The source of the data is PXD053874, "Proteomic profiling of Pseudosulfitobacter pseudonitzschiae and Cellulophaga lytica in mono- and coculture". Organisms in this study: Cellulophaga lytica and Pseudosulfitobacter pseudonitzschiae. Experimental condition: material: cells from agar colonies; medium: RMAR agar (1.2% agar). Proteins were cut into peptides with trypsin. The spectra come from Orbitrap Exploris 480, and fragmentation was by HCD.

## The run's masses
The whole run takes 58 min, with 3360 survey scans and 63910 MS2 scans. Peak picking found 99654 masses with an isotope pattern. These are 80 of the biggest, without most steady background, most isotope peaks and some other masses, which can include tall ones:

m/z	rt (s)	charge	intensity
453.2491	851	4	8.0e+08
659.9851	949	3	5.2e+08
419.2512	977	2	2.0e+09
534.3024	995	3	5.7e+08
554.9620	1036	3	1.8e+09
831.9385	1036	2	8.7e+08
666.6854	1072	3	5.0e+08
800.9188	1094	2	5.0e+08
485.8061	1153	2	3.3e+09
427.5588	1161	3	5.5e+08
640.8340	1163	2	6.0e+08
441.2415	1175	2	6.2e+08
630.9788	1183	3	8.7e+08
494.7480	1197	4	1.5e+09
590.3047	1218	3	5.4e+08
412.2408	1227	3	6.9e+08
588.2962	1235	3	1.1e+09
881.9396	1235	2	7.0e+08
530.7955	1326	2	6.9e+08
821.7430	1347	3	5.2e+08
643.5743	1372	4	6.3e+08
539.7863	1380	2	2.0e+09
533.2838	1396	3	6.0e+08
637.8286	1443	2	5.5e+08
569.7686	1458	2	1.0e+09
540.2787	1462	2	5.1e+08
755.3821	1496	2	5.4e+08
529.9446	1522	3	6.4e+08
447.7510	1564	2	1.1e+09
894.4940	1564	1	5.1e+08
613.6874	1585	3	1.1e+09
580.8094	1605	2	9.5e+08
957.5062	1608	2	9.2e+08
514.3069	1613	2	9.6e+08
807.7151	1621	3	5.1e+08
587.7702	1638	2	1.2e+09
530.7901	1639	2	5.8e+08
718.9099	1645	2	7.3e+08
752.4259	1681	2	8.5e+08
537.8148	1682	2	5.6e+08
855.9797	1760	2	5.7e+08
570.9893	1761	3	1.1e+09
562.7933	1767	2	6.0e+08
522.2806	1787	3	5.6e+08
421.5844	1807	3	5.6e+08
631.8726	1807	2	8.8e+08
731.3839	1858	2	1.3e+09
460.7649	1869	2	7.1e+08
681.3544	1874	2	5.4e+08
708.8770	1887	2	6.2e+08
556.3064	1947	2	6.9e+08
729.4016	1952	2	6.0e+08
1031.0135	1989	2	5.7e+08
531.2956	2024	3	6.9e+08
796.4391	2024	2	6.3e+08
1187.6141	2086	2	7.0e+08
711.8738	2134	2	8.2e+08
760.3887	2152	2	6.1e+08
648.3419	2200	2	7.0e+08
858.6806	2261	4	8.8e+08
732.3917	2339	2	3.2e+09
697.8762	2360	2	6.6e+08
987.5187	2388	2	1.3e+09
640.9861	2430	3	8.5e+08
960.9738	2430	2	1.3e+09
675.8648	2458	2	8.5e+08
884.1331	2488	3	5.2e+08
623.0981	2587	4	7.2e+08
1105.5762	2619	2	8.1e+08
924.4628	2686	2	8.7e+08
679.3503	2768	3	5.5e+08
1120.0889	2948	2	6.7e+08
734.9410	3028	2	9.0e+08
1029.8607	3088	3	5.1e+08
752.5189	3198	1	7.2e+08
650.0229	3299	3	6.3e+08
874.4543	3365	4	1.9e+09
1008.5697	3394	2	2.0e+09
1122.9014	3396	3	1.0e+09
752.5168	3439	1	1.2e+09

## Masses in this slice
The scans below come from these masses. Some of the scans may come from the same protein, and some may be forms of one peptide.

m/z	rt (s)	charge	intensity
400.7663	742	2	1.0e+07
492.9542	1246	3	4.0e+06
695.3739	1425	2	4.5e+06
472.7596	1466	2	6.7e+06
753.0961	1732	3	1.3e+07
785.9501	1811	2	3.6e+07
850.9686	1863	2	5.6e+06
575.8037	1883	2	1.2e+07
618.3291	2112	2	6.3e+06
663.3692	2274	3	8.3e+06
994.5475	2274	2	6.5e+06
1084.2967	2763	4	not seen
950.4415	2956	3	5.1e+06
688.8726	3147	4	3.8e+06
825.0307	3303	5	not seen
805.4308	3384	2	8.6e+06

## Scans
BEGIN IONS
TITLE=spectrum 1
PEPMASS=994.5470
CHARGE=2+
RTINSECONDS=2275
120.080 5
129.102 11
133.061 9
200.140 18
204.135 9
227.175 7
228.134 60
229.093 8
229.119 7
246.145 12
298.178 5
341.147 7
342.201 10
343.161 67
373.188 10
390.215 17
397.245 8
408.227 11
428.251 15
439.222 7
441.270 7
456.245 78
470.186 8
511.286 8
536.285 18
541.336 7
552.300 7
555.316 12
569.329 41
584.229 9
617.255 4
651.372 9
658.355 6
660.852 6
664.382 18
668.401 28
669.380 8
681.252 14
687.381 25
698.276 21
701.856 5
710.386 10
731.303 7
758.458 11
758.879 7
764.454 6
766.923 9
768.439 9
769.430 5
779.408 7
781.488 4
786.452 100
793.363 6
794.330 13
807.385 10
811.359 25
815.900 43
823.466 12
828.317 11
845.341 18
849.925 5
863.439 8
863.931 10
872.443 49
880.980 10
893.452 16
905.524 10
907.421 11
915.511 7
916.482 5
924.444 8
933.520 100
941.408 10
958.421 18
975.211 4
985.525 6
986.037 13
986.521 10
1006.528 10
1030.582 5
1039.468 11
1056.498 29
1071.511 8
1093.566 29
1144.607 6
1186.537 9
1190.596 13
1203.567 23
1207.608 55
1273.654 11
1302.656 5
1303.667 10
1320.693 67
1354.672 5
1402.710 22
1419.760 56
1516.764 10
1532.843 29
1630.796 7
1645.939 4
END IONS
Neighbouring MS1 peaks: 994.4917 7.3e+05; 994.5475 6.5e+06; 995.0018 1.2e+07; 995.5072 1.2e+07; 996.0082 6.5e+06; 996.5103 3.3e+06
Best hit: NLDIIVLNSLNDKGAGFGK 99%
Identified fragments: 120.080 -> imm F, 129.102 -> y1-H2O+, 200.140 -> a2+, 204.135 -> y2+, 227.175 -> internal II, 228.134 -> b2+, 229.119 -> internal LD, 342.201 -> internal LDI, 343.161 -> b3+, 408.227 -> y4+, 428.251 -> a4+, 439.222 -> b4-NH3+, 441.270 -> internal DIIV, 456.245 -> b4+, 536.285 -> y6+, 541.336 -> a5+, 552.300 -> b5-NH3+, 569.329 -> b5+, 651.372 -> b6-NH3+, 660.852 -> y13++, 664.382 -> y7+, 668.401 -> b6+, 710.386 -> y14++, 764.454 -> b7-NH3+, 766.923 -> y15++, 779.408 -> y8+, 781.488 -> b7+, 823.466 -> y16++, 880.980 -> y17++, 893.452 -> y9+, 986.037 -> prec-NH3++, 1006.528 -> y10+, 1093.566 -> y11+, 1190.596 -> y12-NH3+, 1207.608 -> y12+, 1303.667 -> y13-NH3+, 1320.693 -> y13+, 1419.760 -> y14+, 1532.843 -> y15+, 1645.939 -> y16+
Probable second peptide in the scan: KFNPSLVFPNEENNLLN (2+, m/z 995.00): 133.061 -> y1+, 246.145 -> y2+, 390.215 -> b3+, 687.381 -> b6+, 786.452 -> b7+, 933.520 -> b8+, 1056.498 -> y9+, 1203.567 -> y10+, 1273.654 -> b11+, 1402.710 -> b12+, 1630.796 -> b14+

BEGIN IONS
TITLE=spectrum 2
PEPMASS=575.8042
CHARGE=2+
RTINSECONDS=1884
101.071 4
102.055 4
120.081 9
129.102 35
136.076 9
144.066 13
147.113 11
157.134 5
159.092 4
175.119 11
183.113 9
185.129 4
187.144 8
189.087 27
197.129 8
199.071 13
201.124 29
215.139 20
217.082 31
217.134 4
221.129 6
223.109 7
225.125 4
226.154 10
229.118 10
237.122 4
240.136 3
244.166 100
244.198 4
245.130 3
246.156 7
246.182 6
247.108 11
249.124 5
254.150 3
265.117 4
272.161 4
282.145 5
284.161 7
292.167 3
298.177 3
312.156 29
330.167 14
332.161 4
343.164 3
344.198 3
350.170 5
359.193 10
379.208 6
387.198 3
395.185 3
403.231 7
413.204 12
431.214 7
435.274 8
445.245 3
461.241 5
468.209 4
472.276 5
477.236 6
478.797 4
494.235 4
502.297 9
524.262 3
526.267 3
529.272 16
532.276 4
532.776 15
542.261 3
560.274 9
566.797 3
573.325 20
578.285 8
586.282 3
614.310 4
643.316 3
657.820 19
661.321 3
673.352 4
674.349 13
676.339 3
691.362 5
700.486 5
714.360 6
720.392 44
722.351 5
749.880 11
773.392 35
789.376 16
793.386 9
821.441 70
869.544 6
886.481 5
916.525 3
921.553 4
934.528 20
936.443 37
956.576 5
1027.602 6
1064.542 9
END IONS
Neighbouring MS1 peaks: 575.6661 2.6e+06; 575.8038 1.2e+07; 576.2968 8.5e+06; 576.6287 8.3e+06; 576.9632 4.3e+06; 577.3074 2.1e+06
Best hit: YTLPFPADAR 75%
Identified fragments: 120.081 -> imm F, 136.076 -> imm Y, 175.119 -> y1+, 237.122 -> a2+, 246.156 -> y2+, 247.108 -> b2-H2O+, 265.117 -> b2+, 387.198 -> y7++, 529.272 -> y5+, 566.797 -> prec-H2O++, 676.339 -> y6+, 773.392 -> y7+, 886.481 -> y8+

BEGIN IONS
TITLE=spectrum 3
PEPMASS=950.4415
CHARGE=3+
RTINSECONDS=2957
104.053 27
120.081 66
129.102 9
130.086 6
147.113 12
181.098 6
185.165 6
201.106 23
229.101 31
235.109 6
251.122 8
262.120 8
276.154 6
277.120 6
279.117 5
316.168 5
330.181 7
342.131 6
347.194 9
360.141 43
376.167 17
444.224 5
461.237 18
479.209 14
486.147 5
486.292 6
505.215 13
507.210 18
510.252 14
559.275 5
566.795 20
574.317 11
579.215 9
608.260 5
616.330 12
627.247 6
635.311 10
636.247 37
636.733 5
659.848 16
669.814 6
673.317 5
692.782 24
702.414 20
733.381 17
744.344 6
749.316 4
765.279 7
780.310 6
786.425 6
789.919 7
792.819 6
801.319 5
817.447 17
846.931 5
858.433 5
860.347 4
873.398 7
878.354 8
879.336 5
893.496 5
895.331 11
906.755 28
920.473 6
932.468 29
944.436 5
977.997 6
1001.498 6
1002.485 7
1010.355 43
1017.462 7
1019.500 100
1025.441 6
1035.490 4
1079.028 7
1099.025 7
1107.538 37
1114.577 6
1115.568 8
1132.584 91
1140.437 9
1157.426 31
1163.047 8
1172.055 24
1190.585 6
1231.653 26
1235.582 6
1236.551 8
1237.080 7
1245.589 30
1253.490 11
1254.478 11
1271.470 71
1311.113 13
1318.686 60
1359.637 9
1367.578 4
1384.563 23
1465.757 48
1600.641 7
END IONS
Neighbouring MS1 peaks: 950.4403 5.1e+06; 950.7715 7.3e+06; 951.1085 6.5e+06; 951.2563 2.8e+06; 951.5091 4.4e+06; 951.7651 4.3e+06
Best hit: MPMFEGSDDFNIFSVISDDKLNAEK 99%
Identified fragments: 104.053 -> imm M, 120.081 -> imm F, 129.102 -> y1-H2O+, 130.086 -> y1-NH3+, 147.113 -> y1+, 201.106 -> a2+, 229.101 -> b2+, 235.109 -> internal FS, 251.122 -> internal MF-CO, 262.120 -> internal FN, 276.154 -> y2+, 277.120 -> internal FE, 279.117 -> internal MF, 342.131 -> b3-H2O+, 347.194 -> y3+, 360.141 -> b3+, 376.167 -> internal PMF, 461.237 -> y4+, 505.215 -> internal PMFE, 507.210 -> b4+, 510.252 -> y9++, 566.795 -> y10++, 574.317 -> y5+, 608.260 -> a5+, 616.330 -> y11++, 636.247 -> b5+, 659.848 -> y12++, 702.414 -> y6+, 733.381 -> y13++, 780.310 -> b7+, 789.919 -> y14++, 817.447 -> y7+, 846.931 -> y15++, 895.331 -> b8+, 906.755 -> y24+++, 920.473 -> y16++, 932.468 -> y8+, 944.436 -> prec-H2O+++, 977.997 -> y17++, 1001.498 -> y9-H2O+, 1002.485 -> y9-NH3+, 1010.355 -> b9+, 1019.500 -> y9+, 1035.490 -> y18++, 1079.028 -> y19++, 1099.025 -> y20-NH3++, 1107.538 -> y20++, 1114.577 -> y10-H2O+, 1115.568 -> y10-NH3+, 1132.584 -> y10+, 1157.426 -> b10+, 1163.047 -> y21-H2O++, 1172.055 -> y21++, 1231.653 -> y11+, 1237.080 -> y22-NH3++, 1245.589 -> y22++, 1271.470 -> b11+, 1311.113 -> y23++, 1318.686 -> y12+, 1359.637 -> y24++, 1384.563 -> b12+, 1465.757 -> y13+, 1600.641 -> b14-H2O+

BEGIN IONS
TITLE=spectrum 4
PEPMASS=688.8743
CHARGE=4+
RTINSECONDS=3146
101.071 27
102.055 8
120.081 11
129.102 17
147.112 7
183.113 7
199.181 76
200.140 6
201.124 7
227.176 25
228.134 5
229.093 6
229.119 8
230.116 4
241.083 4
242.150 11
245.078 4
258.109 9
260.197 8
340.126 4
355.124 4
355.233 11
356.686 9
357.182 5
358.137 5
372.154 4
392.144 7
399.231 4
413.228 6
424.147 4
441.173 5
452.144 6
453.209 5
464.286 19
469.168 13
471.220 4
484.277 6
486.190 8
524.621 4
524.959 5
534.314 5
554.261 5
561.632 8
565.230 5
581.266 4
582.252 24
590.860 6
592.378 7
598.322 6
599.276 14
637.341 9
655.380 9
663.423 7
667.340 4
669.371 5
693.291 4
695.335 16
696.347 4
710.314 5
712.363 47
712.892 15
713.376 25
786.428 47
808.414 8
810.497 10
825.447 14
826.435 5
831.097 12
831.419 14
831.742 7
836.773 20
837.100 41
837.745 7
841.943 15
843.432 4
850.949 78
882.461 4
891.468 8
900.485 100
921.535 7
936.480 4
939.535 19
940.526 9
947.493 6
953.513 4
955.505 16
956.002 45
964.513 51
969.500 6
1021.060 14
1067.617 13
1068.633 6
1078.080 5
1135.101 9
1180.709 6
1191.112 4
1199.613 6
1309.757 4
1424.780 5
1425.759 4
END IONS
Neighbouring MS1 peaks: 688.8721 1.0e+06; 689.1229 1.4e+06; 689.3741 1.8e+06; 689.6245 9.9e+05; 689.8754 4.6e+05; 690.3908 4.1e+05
Best hit: none found

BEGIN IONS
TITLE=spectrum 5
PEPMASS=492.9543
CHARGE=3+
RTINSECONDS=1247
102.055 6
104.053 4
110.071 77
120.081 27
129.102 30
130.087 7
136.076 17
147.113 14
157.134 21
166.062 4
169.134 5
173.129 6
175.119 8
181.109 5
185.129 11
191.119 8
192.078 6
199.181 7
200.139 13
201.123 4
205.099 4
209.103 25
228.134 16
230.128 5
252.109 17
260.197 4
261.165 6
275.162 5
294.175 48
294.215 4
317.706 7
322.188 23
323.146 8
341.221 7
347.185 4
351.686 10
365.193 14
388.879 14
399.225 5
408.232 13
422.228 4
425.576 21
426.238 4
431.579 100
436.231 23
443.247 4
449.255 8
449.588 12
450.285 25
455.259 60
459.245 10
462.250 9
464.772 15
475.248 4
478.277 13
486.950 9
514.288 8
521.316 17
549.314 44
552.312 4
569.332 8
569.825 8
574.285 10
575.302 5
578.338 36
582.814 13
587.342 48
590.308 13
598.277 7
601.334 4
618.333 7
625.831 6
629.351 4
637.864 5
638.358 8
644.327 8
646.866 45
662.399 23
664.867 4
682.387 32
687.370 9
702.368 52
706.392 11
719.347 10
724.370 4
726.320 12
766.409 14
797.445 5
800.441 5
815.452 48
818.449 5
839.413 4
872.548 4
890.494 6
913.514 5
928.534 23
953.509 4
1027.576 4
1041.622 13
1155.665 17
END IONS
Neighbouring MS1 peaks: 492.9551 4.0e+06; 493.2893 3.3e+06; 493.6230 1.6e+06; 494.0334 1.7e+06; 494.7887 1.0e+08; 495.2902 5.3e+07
Best hit: IAHNLIIDHFRK 99%
Identified fragments: 110.071 -> imm H, 120.081 -> imm F, 129.102 -> y1-H2O+, 130.087 -> y1-NH3+, 147.113 -> y1+, 157.134 -> a2+, 181.109 -> internal AH-CO, 185.129 -> b2+, 200.139 -> internal NL-CO, 209.103 -> internal AH, 228.134 -> internal NL, 252.109 -> internal HN, 275.162 -> b5++, 294.175 -> y4++, 322.188 -> b3+, 323.146 -> internal AHN, 341.221 -> internal NLI, 351.686 -> y5++, 365.193 -> internal HNL, 399.225 -> y6-H2O++, 408.232 -> y6++, 431.579 -> y10+++, 436.231 -> b4+, 450.285 -> y3+, 455.259 -> y11+++, 464.772 -> y7++, 478.277 -> internal HNLI, 486.950 -> prec-H2O+++, 514.288 -> b9++, 521.316 -> y8++, 549.314 -> b5+, 569.332 -> y9-H2O++, 569.825 -> y9-NH3++, 578.338 -> y9++, 587.342 -> y4+, 637.864 -> y10-H2O++, 638.358 -> y10-NH3++, 646.866 -> y10++, 662.399 -> b6+, 682.387 -> y11++, 702.368 -> y5+, 797.445 -> y6-H2O+, 815.452 -> y6+, 928.534 -> y7+, 1027.576 -> b9+, 1041.622 -> y8+, 1155.665 -> y9+

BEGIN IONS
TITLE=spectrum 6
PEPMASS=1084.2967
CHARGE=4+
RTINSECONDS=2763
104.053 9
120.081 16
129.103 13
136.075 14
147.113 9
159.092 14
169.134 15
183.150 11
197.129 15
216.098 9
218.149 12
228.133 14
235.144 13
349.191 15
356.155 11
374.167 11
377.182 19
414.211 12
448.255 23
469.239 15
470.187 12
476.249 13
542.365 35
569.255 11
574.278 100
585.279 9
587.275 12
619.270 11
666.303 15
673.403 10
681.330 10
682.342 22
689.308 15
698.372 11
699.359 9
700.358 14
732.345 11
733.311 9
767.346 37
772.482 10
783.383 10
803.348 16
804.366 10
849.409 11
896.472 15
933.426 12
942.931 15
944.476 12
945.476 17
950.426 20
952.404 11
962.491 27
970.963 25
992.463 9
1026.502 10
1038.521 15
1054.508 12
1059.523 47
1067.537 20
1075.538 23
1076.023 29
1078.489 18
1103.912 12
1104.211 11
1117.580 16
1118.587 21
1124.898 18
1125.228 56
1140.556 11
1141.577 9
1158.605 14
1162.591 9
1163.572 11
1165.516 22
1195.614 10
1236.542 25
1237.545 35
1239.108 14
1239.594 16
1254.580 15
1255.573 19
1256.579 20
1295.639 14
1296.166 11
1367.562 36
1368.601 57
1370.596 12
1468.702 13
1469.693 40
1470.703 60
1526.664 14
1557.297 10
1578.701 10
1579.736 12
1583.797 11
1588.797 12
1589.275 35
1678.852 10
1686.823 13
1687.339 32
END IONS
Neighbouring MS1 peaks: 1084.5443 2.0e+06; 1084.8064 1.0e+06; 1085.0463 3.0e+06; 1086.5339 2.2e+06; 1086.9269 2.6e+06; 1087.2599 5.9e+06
Best hit: unknown

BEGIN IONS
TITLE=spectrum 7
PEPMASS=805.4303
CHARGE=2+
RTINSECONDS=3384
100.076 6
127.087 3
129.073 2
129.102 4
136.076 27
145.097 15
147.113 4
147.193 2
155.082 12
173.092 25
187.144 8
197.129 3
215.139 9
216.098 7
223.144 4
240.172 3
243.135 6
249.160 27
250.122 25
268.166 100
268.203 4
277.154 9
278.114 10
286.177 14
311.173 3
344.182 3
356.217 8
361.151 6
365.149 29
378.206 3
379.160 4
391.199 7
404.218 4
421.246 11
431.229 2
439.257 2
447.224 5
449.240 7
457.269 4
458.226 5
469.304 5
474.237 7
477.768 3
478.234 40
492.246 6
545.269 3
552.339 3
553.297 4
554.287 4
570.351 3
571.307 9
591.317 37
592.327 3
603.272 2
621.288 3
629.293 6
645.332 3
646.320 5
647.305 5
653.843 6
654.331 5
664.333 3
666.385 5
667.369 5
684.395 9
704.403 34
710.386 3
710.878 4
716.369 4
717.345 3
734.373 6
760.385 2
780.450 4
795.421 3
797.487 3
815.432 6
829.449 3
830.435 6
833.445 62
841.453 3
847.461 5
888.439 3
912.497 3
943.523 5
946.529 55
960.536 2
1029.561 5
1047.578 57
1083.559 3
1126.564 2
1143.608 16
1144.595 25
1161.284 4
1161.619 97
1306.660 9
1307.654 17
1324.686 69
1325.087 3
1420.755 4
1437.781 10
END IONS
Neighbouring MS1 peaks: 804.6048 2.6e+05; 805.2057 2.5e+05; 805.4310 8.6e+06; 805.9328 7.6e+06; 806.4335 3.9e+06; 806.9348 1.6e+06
Best hit: no peptide assigned

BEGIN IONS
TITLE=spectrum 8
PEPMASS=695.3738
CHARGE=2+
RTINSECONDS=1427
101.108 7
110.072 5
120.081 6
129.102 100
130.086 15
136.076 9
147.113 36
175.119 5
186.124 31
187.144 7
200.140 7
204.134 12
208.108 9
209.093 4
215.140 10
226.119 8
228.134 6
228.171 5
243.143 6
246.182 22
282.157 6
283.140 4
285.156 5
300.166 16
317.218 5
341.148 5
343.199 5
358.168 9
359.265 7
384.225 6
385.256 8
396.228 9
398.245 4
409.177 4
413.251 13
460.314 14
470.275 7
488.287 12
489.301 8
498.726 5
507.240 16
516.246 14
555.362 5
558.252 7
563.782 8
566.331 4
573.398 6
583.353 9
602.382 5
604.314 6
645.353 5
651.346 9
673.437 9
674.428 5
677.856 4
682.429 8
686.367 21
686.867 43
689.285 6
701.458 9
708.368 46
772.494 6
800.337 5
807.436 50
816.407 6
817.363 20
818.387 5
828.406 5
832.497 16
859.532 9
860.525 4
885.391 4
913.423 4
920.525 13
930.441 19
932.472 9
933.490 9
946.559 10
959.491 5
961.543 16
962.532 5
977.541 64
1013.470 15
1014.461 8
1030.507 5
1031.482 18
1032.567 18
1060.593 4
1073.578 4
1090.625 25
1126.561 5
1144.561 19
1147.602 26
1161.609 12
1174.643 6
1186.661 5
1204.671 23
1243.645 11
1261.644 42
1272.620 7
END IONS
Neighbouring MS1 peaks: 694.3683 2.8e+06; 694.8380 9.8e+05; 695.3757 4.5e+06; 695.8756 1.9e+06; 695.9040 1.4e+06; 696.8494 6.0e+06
Best hit: KNDAEMQITLVK 99%
Identified fragments: 101.108 -> a1+, 129.102 -> y1-H2O+, 130.086 -> y1-NH3+, 147.113 -> y1+, 226.119 -> b2-NH3+, 228.171 -> y2-H2O+, 243.143 -> b2+, 246.182 -> y2+, 341.148 -> b3-NH3+, 343.199 -> internal QIT, 358.168 -> b3+, 359.265 -> y3+, 409.177 -> b7++, 460.314 -> y4+, 507.240 -> b9-H2O++, 516.246 -> b9++, 558.252 -> b5+, 563.782 -> b10-H2O++, 573.398 -> y5+, 686.367 -> prec-H2O++, 686.867 -> prec-NH3++, 689.285 -> b6+, 701.458 -> y6+, 800.337 -> b7-NH3+, 817.363 -> b7+, 832.497 -> y7+, 913.423 -> b8-NH3+, 930.441 -> b8+, 961.543 -> y8+, 1013.470 -> b9-H2O+, 1014.461 -> b9-NH3+, 1031.482 -> b9+, 1032.567 -> y9+, 1126.561 -> b10-H2O+, 1144.561 -> b10+, 1147.602 -> y10+, 1243.645 -> b11+, 1261.644 -> y11+
Probable second peptide in the scan: ITNNSSVAISAAIK (2+, m/z 694.89): 215.140 -> b2+, 489.301 -> y5+, 772.494 -> y8+, 946.559 -> y10+, 1060.593 -> y11+, 1174.643 -> y12+

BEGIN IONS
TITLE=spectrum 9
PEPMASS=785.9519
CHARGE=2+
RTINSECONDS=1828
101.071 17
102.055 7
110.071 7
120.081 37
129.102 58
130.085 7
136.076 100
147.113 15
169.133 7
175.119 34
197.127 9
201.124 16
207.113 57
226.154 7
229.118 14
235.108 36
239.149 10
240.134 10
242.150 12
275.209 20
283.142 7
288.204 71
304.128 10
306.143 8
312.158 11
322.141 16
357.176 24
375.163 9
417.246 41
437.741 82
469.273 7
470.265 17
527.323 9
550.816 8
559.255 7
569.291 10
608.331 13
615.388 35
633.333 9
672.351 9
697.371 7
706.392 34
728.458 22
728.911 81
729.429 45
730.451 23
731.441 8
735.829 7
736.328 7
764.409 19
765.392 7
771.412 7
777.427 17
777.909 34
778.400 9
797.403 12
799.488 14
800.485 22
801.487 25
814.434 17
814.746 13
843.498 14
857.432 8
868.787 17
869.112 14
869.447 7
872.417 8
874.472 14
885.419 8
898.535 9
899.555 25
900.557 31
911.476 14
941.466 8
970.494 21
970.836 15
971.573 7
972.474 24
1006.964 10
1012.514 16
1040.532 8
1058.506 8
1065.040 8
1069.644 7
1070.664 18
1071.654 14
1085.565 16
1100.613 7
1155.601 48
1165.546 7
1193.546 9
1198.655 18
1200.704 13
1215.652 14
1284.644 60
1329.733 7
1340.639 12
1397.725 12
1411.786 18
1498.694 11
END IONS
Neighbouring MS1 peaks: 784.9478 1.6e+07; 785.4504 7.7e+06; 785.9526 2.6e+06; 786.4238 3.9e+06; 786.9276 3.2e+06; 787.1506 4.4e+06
Best hit: no confident match

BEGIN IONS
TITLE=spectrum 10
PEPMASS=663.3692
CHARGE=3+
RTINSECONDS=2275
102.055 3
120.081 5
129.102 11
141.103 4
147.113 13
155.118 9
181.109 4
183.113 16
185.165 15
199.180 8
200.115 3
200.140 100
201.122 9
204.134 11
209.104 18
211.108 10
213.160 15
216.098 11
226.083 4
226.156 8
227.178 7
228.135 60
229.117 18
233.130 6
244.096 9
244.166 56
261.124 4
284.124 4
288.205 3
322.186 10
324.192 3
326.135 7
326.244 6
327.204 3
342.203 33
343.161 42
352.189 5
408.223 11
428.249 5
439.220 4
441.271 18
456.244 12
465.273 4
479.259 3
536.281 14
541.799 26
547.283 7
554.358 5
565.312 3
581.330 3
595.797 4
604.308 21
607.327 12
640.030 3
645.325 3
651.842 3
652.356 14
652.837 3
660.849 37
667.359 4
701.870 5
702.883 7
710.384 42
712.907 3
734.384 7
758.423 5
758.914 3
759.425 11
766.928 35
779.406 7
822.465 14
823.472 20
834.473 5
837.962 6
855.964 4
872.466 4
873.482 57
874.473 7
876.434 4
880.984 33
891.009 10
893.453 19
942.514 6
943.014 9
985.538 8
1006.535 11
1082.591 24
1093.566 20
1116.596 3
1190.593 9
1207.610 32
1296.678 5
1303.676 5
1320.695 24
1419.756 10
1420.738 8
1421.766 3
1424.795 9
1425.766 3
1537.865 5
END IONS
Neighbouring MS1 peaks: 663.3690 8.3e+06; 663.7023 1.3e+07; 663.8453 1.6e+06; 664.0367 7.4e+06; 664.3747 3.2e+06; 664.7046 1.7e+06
The same neutral mass as scan 1, at another charge and at about the same time. Recurring here: that scan's y12+, y13+, y13++, y14+, y14++, y15++, y16++ and y17++.
Best hit: NLDIIVLNSLNDKGAGFGK 99%
Identified fragments: 120.081 -> imm F, 129.102 -> y1-H2O+, 147.113 -> y1+, 183.113 -> internal SL-H2O, 185.165 -> internal IV-CO, 199.180 -> internal II-CO, 200.140 -> a2+, 201.122 -> internal SL, 204.134 -> y2+, 211.108 -> b2-NH3+, 213.160 -> internal IV, 227.178 -> internal II, 228.135 -> b2+, 229.117 -> internal LD, 326.135 -> b3-NH3+, 326.244 -> internal IIV, 327.204 -> internal VLN, 342.203 -> internal LDI, 343.161 -> b3+, 408.223 -> y4+, 428.249 -> a4+, 439.220 -> b4-NH3+, 441.271 -> internal DIIV, 456.244 -> b4+, 479.259 -> y5+, 536.281 -> y6+, 547.283 -> y11++, 595.797 -> y12-NH3++, 604.308 -> y12++, 651.842 -> y13-H2O++, 660.849 -> y13++, 701.870 -> y14-NH3++, 710.384 -> y14++, 758.423 -> y15-NH3++, 766.928 -> y15++, 779.406 -> y8+, 823.472 -> y16++, 872.466 -> y17-NH3++, 876.434 -> y9-NH3+, 880.984 -> y17++, 893.453 -> y9+, 1006.535 -> y10+, 1093.566 -> y11+, 1190.593 -> y12-NH3+, 1207.610 -> y12+, 1303.676 -> y13-NH3+, 1320.695 -> y13+, 1419.756 -> y14+

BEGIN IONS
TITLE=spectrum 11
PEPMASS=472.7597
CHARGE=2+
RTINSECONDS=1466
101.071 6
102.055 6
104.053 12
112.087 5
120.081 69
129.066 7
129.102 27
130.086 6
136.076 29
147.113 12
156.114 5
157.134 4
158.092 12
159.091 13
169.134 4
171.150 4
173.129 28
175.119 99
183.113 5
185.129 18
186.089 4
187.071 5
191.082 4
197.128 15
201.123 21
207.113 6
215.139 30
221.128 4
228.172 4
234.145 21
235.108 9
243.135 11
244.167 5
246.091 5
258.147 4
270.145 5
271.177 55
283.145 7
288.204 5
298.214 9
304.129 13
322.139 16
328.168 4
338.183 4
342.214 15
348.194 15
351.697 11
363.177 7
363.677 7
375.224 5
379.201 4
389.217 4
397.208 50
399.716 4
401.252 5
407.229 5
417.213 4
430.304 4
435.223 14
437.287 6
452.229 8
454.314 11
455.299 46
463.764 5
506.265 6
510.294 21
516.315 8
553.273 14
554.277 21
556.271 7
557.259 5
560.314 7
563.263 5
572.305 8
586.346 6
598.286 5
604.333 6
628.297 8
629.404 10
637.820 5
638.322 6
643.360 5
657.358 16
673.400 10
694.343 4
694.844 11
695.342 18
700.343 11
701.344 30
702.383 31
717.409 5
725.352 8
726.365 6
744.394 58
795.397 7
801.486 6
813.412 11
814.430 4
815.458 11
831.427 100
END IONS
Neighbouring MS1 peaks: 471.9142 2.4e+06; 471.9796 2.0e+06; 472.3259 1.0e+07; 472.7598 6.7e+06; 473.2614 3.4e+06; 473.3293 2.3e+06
Best hit: ISSFIYSK 99%
Identified fragments: 120.081 -> imm F, 129.102 -> y1-H2O+, 130.086 -> y1-NH3+, 136.076 -> imm Y, 147.113 -> y1+, 173.129 -> a2+, 183.113 -> b2-H2O+, 201.123 -> b2+, 234.145 -> y2+, 270.145 -> b3-H2O+, 304.129 -> internal SSF-H2O, 322.139 -> internal SSF, 348.194 -> internal SFI, 379.201 -> y3-H2O+, 397.208 -> y3+, 407.229 -> a4+, 417.213 -> b4-H2O+, 435.223 -> b4+, 510.294 -> y4+, 657.358 -> y5+, 744.394 -> y6+, 813.412 -> y7-H2O+, 831.427 -> y7+

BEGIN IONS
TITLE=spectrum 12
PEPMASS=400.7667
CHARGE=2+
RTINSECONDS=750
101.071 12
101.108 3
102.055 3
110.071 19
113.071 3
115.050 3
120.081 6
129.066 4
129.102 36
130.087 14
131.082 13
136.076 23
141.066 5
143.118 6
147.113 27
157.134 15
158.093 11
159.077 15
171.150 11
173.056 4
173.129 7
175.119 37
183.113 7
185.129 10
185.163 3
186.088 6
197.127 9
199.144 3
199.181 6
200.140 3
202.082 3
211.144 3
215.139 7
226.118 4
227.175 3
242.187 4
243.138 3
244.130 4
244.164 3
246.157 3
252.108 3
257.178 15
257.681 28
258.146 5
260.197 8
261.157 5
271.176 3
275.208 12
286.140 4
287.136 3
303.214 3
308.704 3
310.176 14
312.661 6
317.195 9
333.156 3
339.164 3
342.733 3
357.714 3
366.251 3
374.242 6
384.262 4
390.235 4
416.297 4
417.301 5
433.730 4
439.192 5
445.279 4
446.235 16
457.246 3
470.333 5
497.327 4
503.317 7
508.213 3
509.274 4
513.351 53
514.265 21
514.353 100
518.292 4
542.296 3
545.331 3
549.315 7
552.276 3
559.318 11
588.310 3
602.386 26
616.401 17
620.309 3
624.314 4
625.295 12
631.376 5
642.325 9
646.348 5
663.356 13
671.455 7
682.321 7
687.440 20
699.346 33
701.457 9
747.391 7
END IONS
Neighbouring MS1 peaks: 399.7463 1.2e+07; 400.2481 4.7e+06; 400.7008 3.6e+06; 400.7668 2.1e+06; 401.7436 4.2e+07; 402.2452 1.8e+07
Best hit: IAIIDKK 90%
Identified fragments: 101.108 -> imm K, 129.102 -> y1-H2O+, 130.087 -> y1-NH3+, 147.113 -> y1+, 157.134 -> a2+, 185.129 -> b2+, 275.208 -> y2+, 308.704 -> y5++, 390.235 -> y3+, 503.317 -> y4+, 616.401 -> y5+, 687.440 -> y6+
Probable second peptide in the scan: TGQGFYK (2+, m/z 400.70): 159.077 -> b2+, 287.136 -> b3+, 310.176 -> y2+, 457.246 -> y3+, 514.265 -> y4+, 642.325 -> y5+, 699.346 -> y6+

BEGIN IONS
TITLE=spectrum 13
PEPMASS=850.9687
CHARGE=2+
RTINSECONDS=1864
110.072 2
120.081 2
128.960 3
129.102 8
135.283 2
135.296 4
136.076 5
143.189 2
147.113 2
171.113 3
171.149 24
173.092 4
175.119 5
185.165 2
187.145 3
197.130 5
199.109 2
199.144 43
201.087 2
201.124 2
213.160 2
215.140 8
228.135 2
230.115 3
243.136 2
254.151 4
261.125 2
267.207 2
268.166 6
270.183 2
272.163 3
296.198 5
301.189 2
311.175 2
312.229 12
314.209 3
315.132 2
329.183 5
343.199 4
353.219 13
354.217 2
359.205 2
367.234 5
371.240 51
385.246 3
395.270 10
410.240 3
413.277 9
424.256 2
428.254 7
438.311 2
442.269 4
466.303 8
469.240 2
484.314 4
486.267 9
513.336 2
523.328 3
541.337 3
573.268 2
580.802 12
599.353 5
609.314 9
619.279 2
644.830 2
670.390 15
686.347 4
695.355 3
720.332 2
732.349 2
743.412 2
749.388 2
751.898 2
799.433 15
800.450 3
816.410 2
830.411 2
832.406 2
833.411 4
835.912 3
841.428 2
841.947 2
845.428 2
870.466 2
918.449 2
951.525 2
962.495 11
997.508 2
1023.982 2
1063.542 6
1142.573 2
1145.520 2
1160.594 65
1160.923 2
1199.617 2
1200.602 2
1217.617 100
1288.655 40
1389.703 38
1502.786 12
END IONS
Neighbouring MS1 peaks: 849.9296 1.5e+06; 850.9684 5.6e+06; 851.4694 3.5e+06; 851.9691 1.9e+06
Best hit: VVITAGPTYEAIDPVR 99%
Identified fragments: 136.076 -> imm Y, 171.113 -> internal PT-CO, 171.149 -> a2+, 173.092 -> internal TA, 175.119 -> y1+, 185.165 -> internal VI-CO, 187.145 -> internal IT-CO, 197.130 -> internal PV, 199.109 -> internal PT, 199.144 -> b2+, 201.087 -> internal EA, 213.160 -> internal VI, 215.140 -> internal IT, 230.115 -> internal TAG, 296.198 -> internal VIT-H2O, 312.229 -> b3+, 314.209 -> internal VIT, 343.199 -> internal ITAG, 354.217 -> y3-NH3+, 371.240 -> y3+, 385.246 -> internal VITA, 395.270 -> b4-H2O+, 413.277 -> b4+, 466.303 -> b5-H2O+, 469.240 -> y4-NH3+, 484.314 -> b5+, 486.267 -> y4+, 513.336 -> a6+, 523.328 -> b6-H2O+, 541.337 -> b6+, 580.802 -> y10++, 599.353 -> y5+, 609.314 -> y11++, 644.830 -> y12++, 670.390 -> y6+, 686.347 -> y13-H2O++, 695.355 -> y13++, 751.898 -> y14++, 799.433 -> y7+, 962.495 -> y8+, 1063.542 -> y9+, 1160.594 -> y10+, 1199.617 -> y11-H2O+, 1200.602 -> y11-NH3+, 1217.617 -> y11+, 1288.655 -> y12+, 1389.703 -> y13+, 1502.786 -> y14+

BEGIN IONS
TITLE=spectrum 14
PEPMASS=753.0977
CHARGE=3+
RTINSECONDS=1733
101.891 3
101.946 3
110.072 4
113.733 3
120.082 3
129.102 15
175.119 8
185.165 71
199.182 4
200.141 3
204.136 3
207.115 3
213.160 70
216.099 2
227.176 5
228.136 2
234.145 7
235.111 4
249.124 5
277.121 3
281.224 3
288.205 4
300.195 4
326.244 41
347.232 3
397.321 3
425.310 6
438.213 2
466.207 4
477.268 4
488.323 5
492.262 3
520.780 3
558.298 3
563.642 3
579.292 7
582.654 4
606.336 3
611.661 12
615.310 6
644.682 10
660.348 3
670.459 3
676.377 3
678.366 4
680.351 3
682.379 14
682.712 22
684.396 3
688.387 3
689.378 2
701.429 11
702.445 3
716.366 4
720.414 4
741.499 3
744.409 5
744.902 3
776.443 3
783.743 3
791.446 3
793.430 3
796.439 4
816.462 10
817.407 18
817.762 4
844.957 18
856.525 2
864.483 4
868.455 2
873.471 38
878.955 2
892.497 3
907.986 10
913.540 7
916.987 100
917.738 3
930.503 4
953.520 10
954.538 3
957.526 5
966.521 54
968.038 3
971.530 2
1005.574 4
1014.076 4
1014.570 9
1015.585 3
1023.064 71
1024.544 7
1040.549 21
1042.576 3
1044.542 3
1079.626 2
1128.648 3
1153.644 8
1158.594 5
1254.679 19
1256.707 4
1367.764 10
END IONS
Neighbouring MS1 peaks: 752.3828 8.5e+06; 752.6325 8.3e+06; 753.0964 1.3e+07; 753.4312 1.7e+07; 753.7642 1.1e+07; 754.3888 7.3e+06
Best hit: VILVSGPSHLTISHDNVTLVR 99%
Identified fragments: 110.072 -> imm H, 175.119 -> y1+, 185.165 -> a2+, 199.182 -> internal IL-CO, 213.160 -> b2+, 227.176 -> internal IL, 300.195 -> internal LVS, 326.244 -> b3+, 397.321 -> a4+, 425.310 -> b4+, 466.207 -> internal HDNV, 477.268 -> y8++, 488.323 -> y4+, 520.780 -> y9++, 644.682 -> y18+++, 682.379 -> y19+++, 682.712 -> y19+++ M+1, 684.396 -> y12++, 701.429 -> y6+, 744.409 -> y13-NH3++, 796.439 -> y14++, 816.462 -> y7+, 844.957 -> y15++, 873.471 -> y16++, 907.986 -> y17-H2O++, 916.987 -> y17++, 953.520 -> y8+, 957.526 -> y18-H2O++, 966.521 -> y18++, 1023.064 -> y19++, 1040.549 -> y9+, 1153.644 -> y10+, 1254.679 -> y11+, 1367.764 -> y12+

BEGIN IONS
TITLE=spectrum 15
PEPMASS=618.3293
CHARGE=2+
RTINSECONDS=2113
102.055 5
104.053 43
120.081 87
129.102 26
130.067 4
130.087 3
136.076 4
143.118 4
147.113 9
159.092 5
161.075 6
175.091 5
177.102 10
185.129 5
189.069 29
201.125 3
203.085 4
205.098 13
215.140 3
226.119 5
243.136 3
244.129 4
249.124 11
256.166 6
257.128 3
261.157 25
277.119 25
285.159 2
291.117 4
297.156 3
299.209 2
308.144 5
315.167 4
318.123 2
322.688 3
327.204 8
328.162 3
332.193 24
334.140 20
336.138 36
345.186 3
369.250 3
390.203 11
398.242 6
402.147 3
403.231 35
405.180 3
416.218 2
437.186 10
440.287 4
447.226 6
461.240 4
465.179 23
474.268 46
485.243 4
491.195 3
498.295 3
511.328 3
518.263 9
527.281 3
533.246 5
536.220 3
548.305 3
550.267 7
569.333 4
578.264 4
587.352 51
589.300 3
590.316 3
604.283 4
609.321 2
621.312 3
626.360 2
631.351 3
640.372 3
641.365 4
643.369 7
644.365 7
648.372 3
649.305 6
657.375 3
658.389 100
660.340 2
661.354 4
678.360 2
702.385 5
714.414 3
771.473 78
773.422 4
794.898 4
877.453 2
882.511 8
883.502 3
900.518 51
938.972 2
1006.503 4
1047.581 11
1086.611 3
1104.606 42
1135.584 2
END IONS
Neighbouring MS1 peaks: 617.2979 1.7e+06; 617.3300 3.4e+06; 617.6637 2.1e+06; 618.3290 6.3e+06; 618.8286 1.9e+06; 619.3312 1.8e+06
Best hit: MGFELALAAANK 99%
Identified fragments: 102.055 -> imm E, 104.053 -> imm M, 120.081 -> imm F, 129.102 -> y1-H2O+, 130.087 -> y1-NH3+, 147.113 -> y1+, 161.075 -> a2+, 177.102 -> internal GF-CO, 185.129 -> internal LA, 189.069 -> b2+, 205.098 -> internal GF, 215.140 -> internal EL-CO, 243.136 -> internal EL, 244.129 -> y2-NH3+, 249.124 -> internal FE-CO, 256.166 -> internal ALA, 261.157 -> y2+, 277.119 -> internal FE, 308.144 -> a3+, 315.167 -> y3-NH3+, 327.204 -> internal ALAA, 328.162 -> internal AAAN, 332.193 -> y3+, 334.140 -> internal GFE, 336.138 -> b3+, 369.250 -> internal LALA, 390.203 -> internal FEL, 403.231 -> y4+, 437.186 -> a4+, 447.226 -> internal GFEL, 461.240 -> internal FELA, 465.179 -> b4+, 474.268 -> y5+, 550.267 -> a5+, 578.264 -> b5+, 587.352 -> y6+, 609.321 -> prec-H2O++, 621.312 -> a6+, 641.365 -> y7-NH3+, 649.305 -> b6+, 658.389 -> y7+, 771.473 -> y8+, 882.511 -> y9-H2O+, 900.518 -> y9+, 1047.581 -> y10+, 1104.606 -> y11+

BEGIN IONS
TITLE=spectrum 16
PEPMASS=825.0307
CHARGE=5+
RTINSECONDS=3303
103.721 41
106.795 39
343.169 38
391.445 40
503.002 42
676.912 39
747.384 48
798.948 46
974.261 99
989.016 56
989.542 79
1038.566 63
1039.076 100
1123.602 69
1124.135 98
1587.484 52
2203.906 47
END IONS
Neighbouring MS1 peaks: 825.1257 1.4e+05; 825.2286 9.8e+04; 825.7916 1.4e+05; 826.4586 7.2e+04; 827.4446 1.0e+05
Best hit: no peptide assigned

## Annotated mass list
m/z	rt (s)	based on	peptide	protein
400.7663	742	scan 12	IAIIDKK	coaBC
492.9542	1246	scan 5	IAHNLIIDHFRK	RNA polymerase, sigma-24 subunit, ECF subfamily (F0RAI5)
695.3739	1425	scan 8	KNDAEMQITLVK	coaBC
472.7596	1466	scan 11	ISSFIYSK	RNA polymerase, sigma-24 subunit, ECF subfamily (F0RAI5)
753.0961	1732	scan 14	VILVSGPSHLTISHDNVTLVR	coaBC
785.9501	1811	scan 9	not assigned	-
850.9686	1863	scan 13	VVITAGPTYEAIDPVR	coaBC
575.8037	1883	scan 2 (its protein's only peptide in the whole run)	YTLPFPADAR (uncertain)	RagB/SusD domain-containing protein (F0RID8), if the peptide is right (rests on one peptide)
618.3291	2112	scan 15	MGFELALAAANK	coaBC
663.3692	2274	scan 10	NLDIIVLNSLNDKGAGFGK	coaBC
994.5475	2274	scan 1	NLDIIVLNSLNDKGAGFGK	coaBC
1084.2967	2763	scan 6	not assigned	-
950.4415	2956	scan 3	MPMFEGSDDFNIFSVISDDKLNAEK	RNA polymerase, sigma-24 subunit, ECF subfamily (F0RAI5)
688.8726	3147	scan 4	not assigned	-
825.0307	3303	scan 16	not assigned	-
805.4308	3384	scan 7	not assigned	-

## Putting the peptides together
- Scans 1, 8, 10, 12, 13, 14 and 15: 6 peptides of Coenzyme A biosynthesis bifunctional protein CoaBC (coaBC, F0RF91). These scans cover residues 193-208, 218-229, 233-253, 295-306, 345-363 and 368-374 of its 402 residues.
- Scans 3, 5 and 11: 3 peptides of RNA polymerase, sigma-24 subunit, ECF subfamily (Celly_2731, F0RAI5). These scans cover residues 33-40, 80-91 and 95-119 of its 193 residues.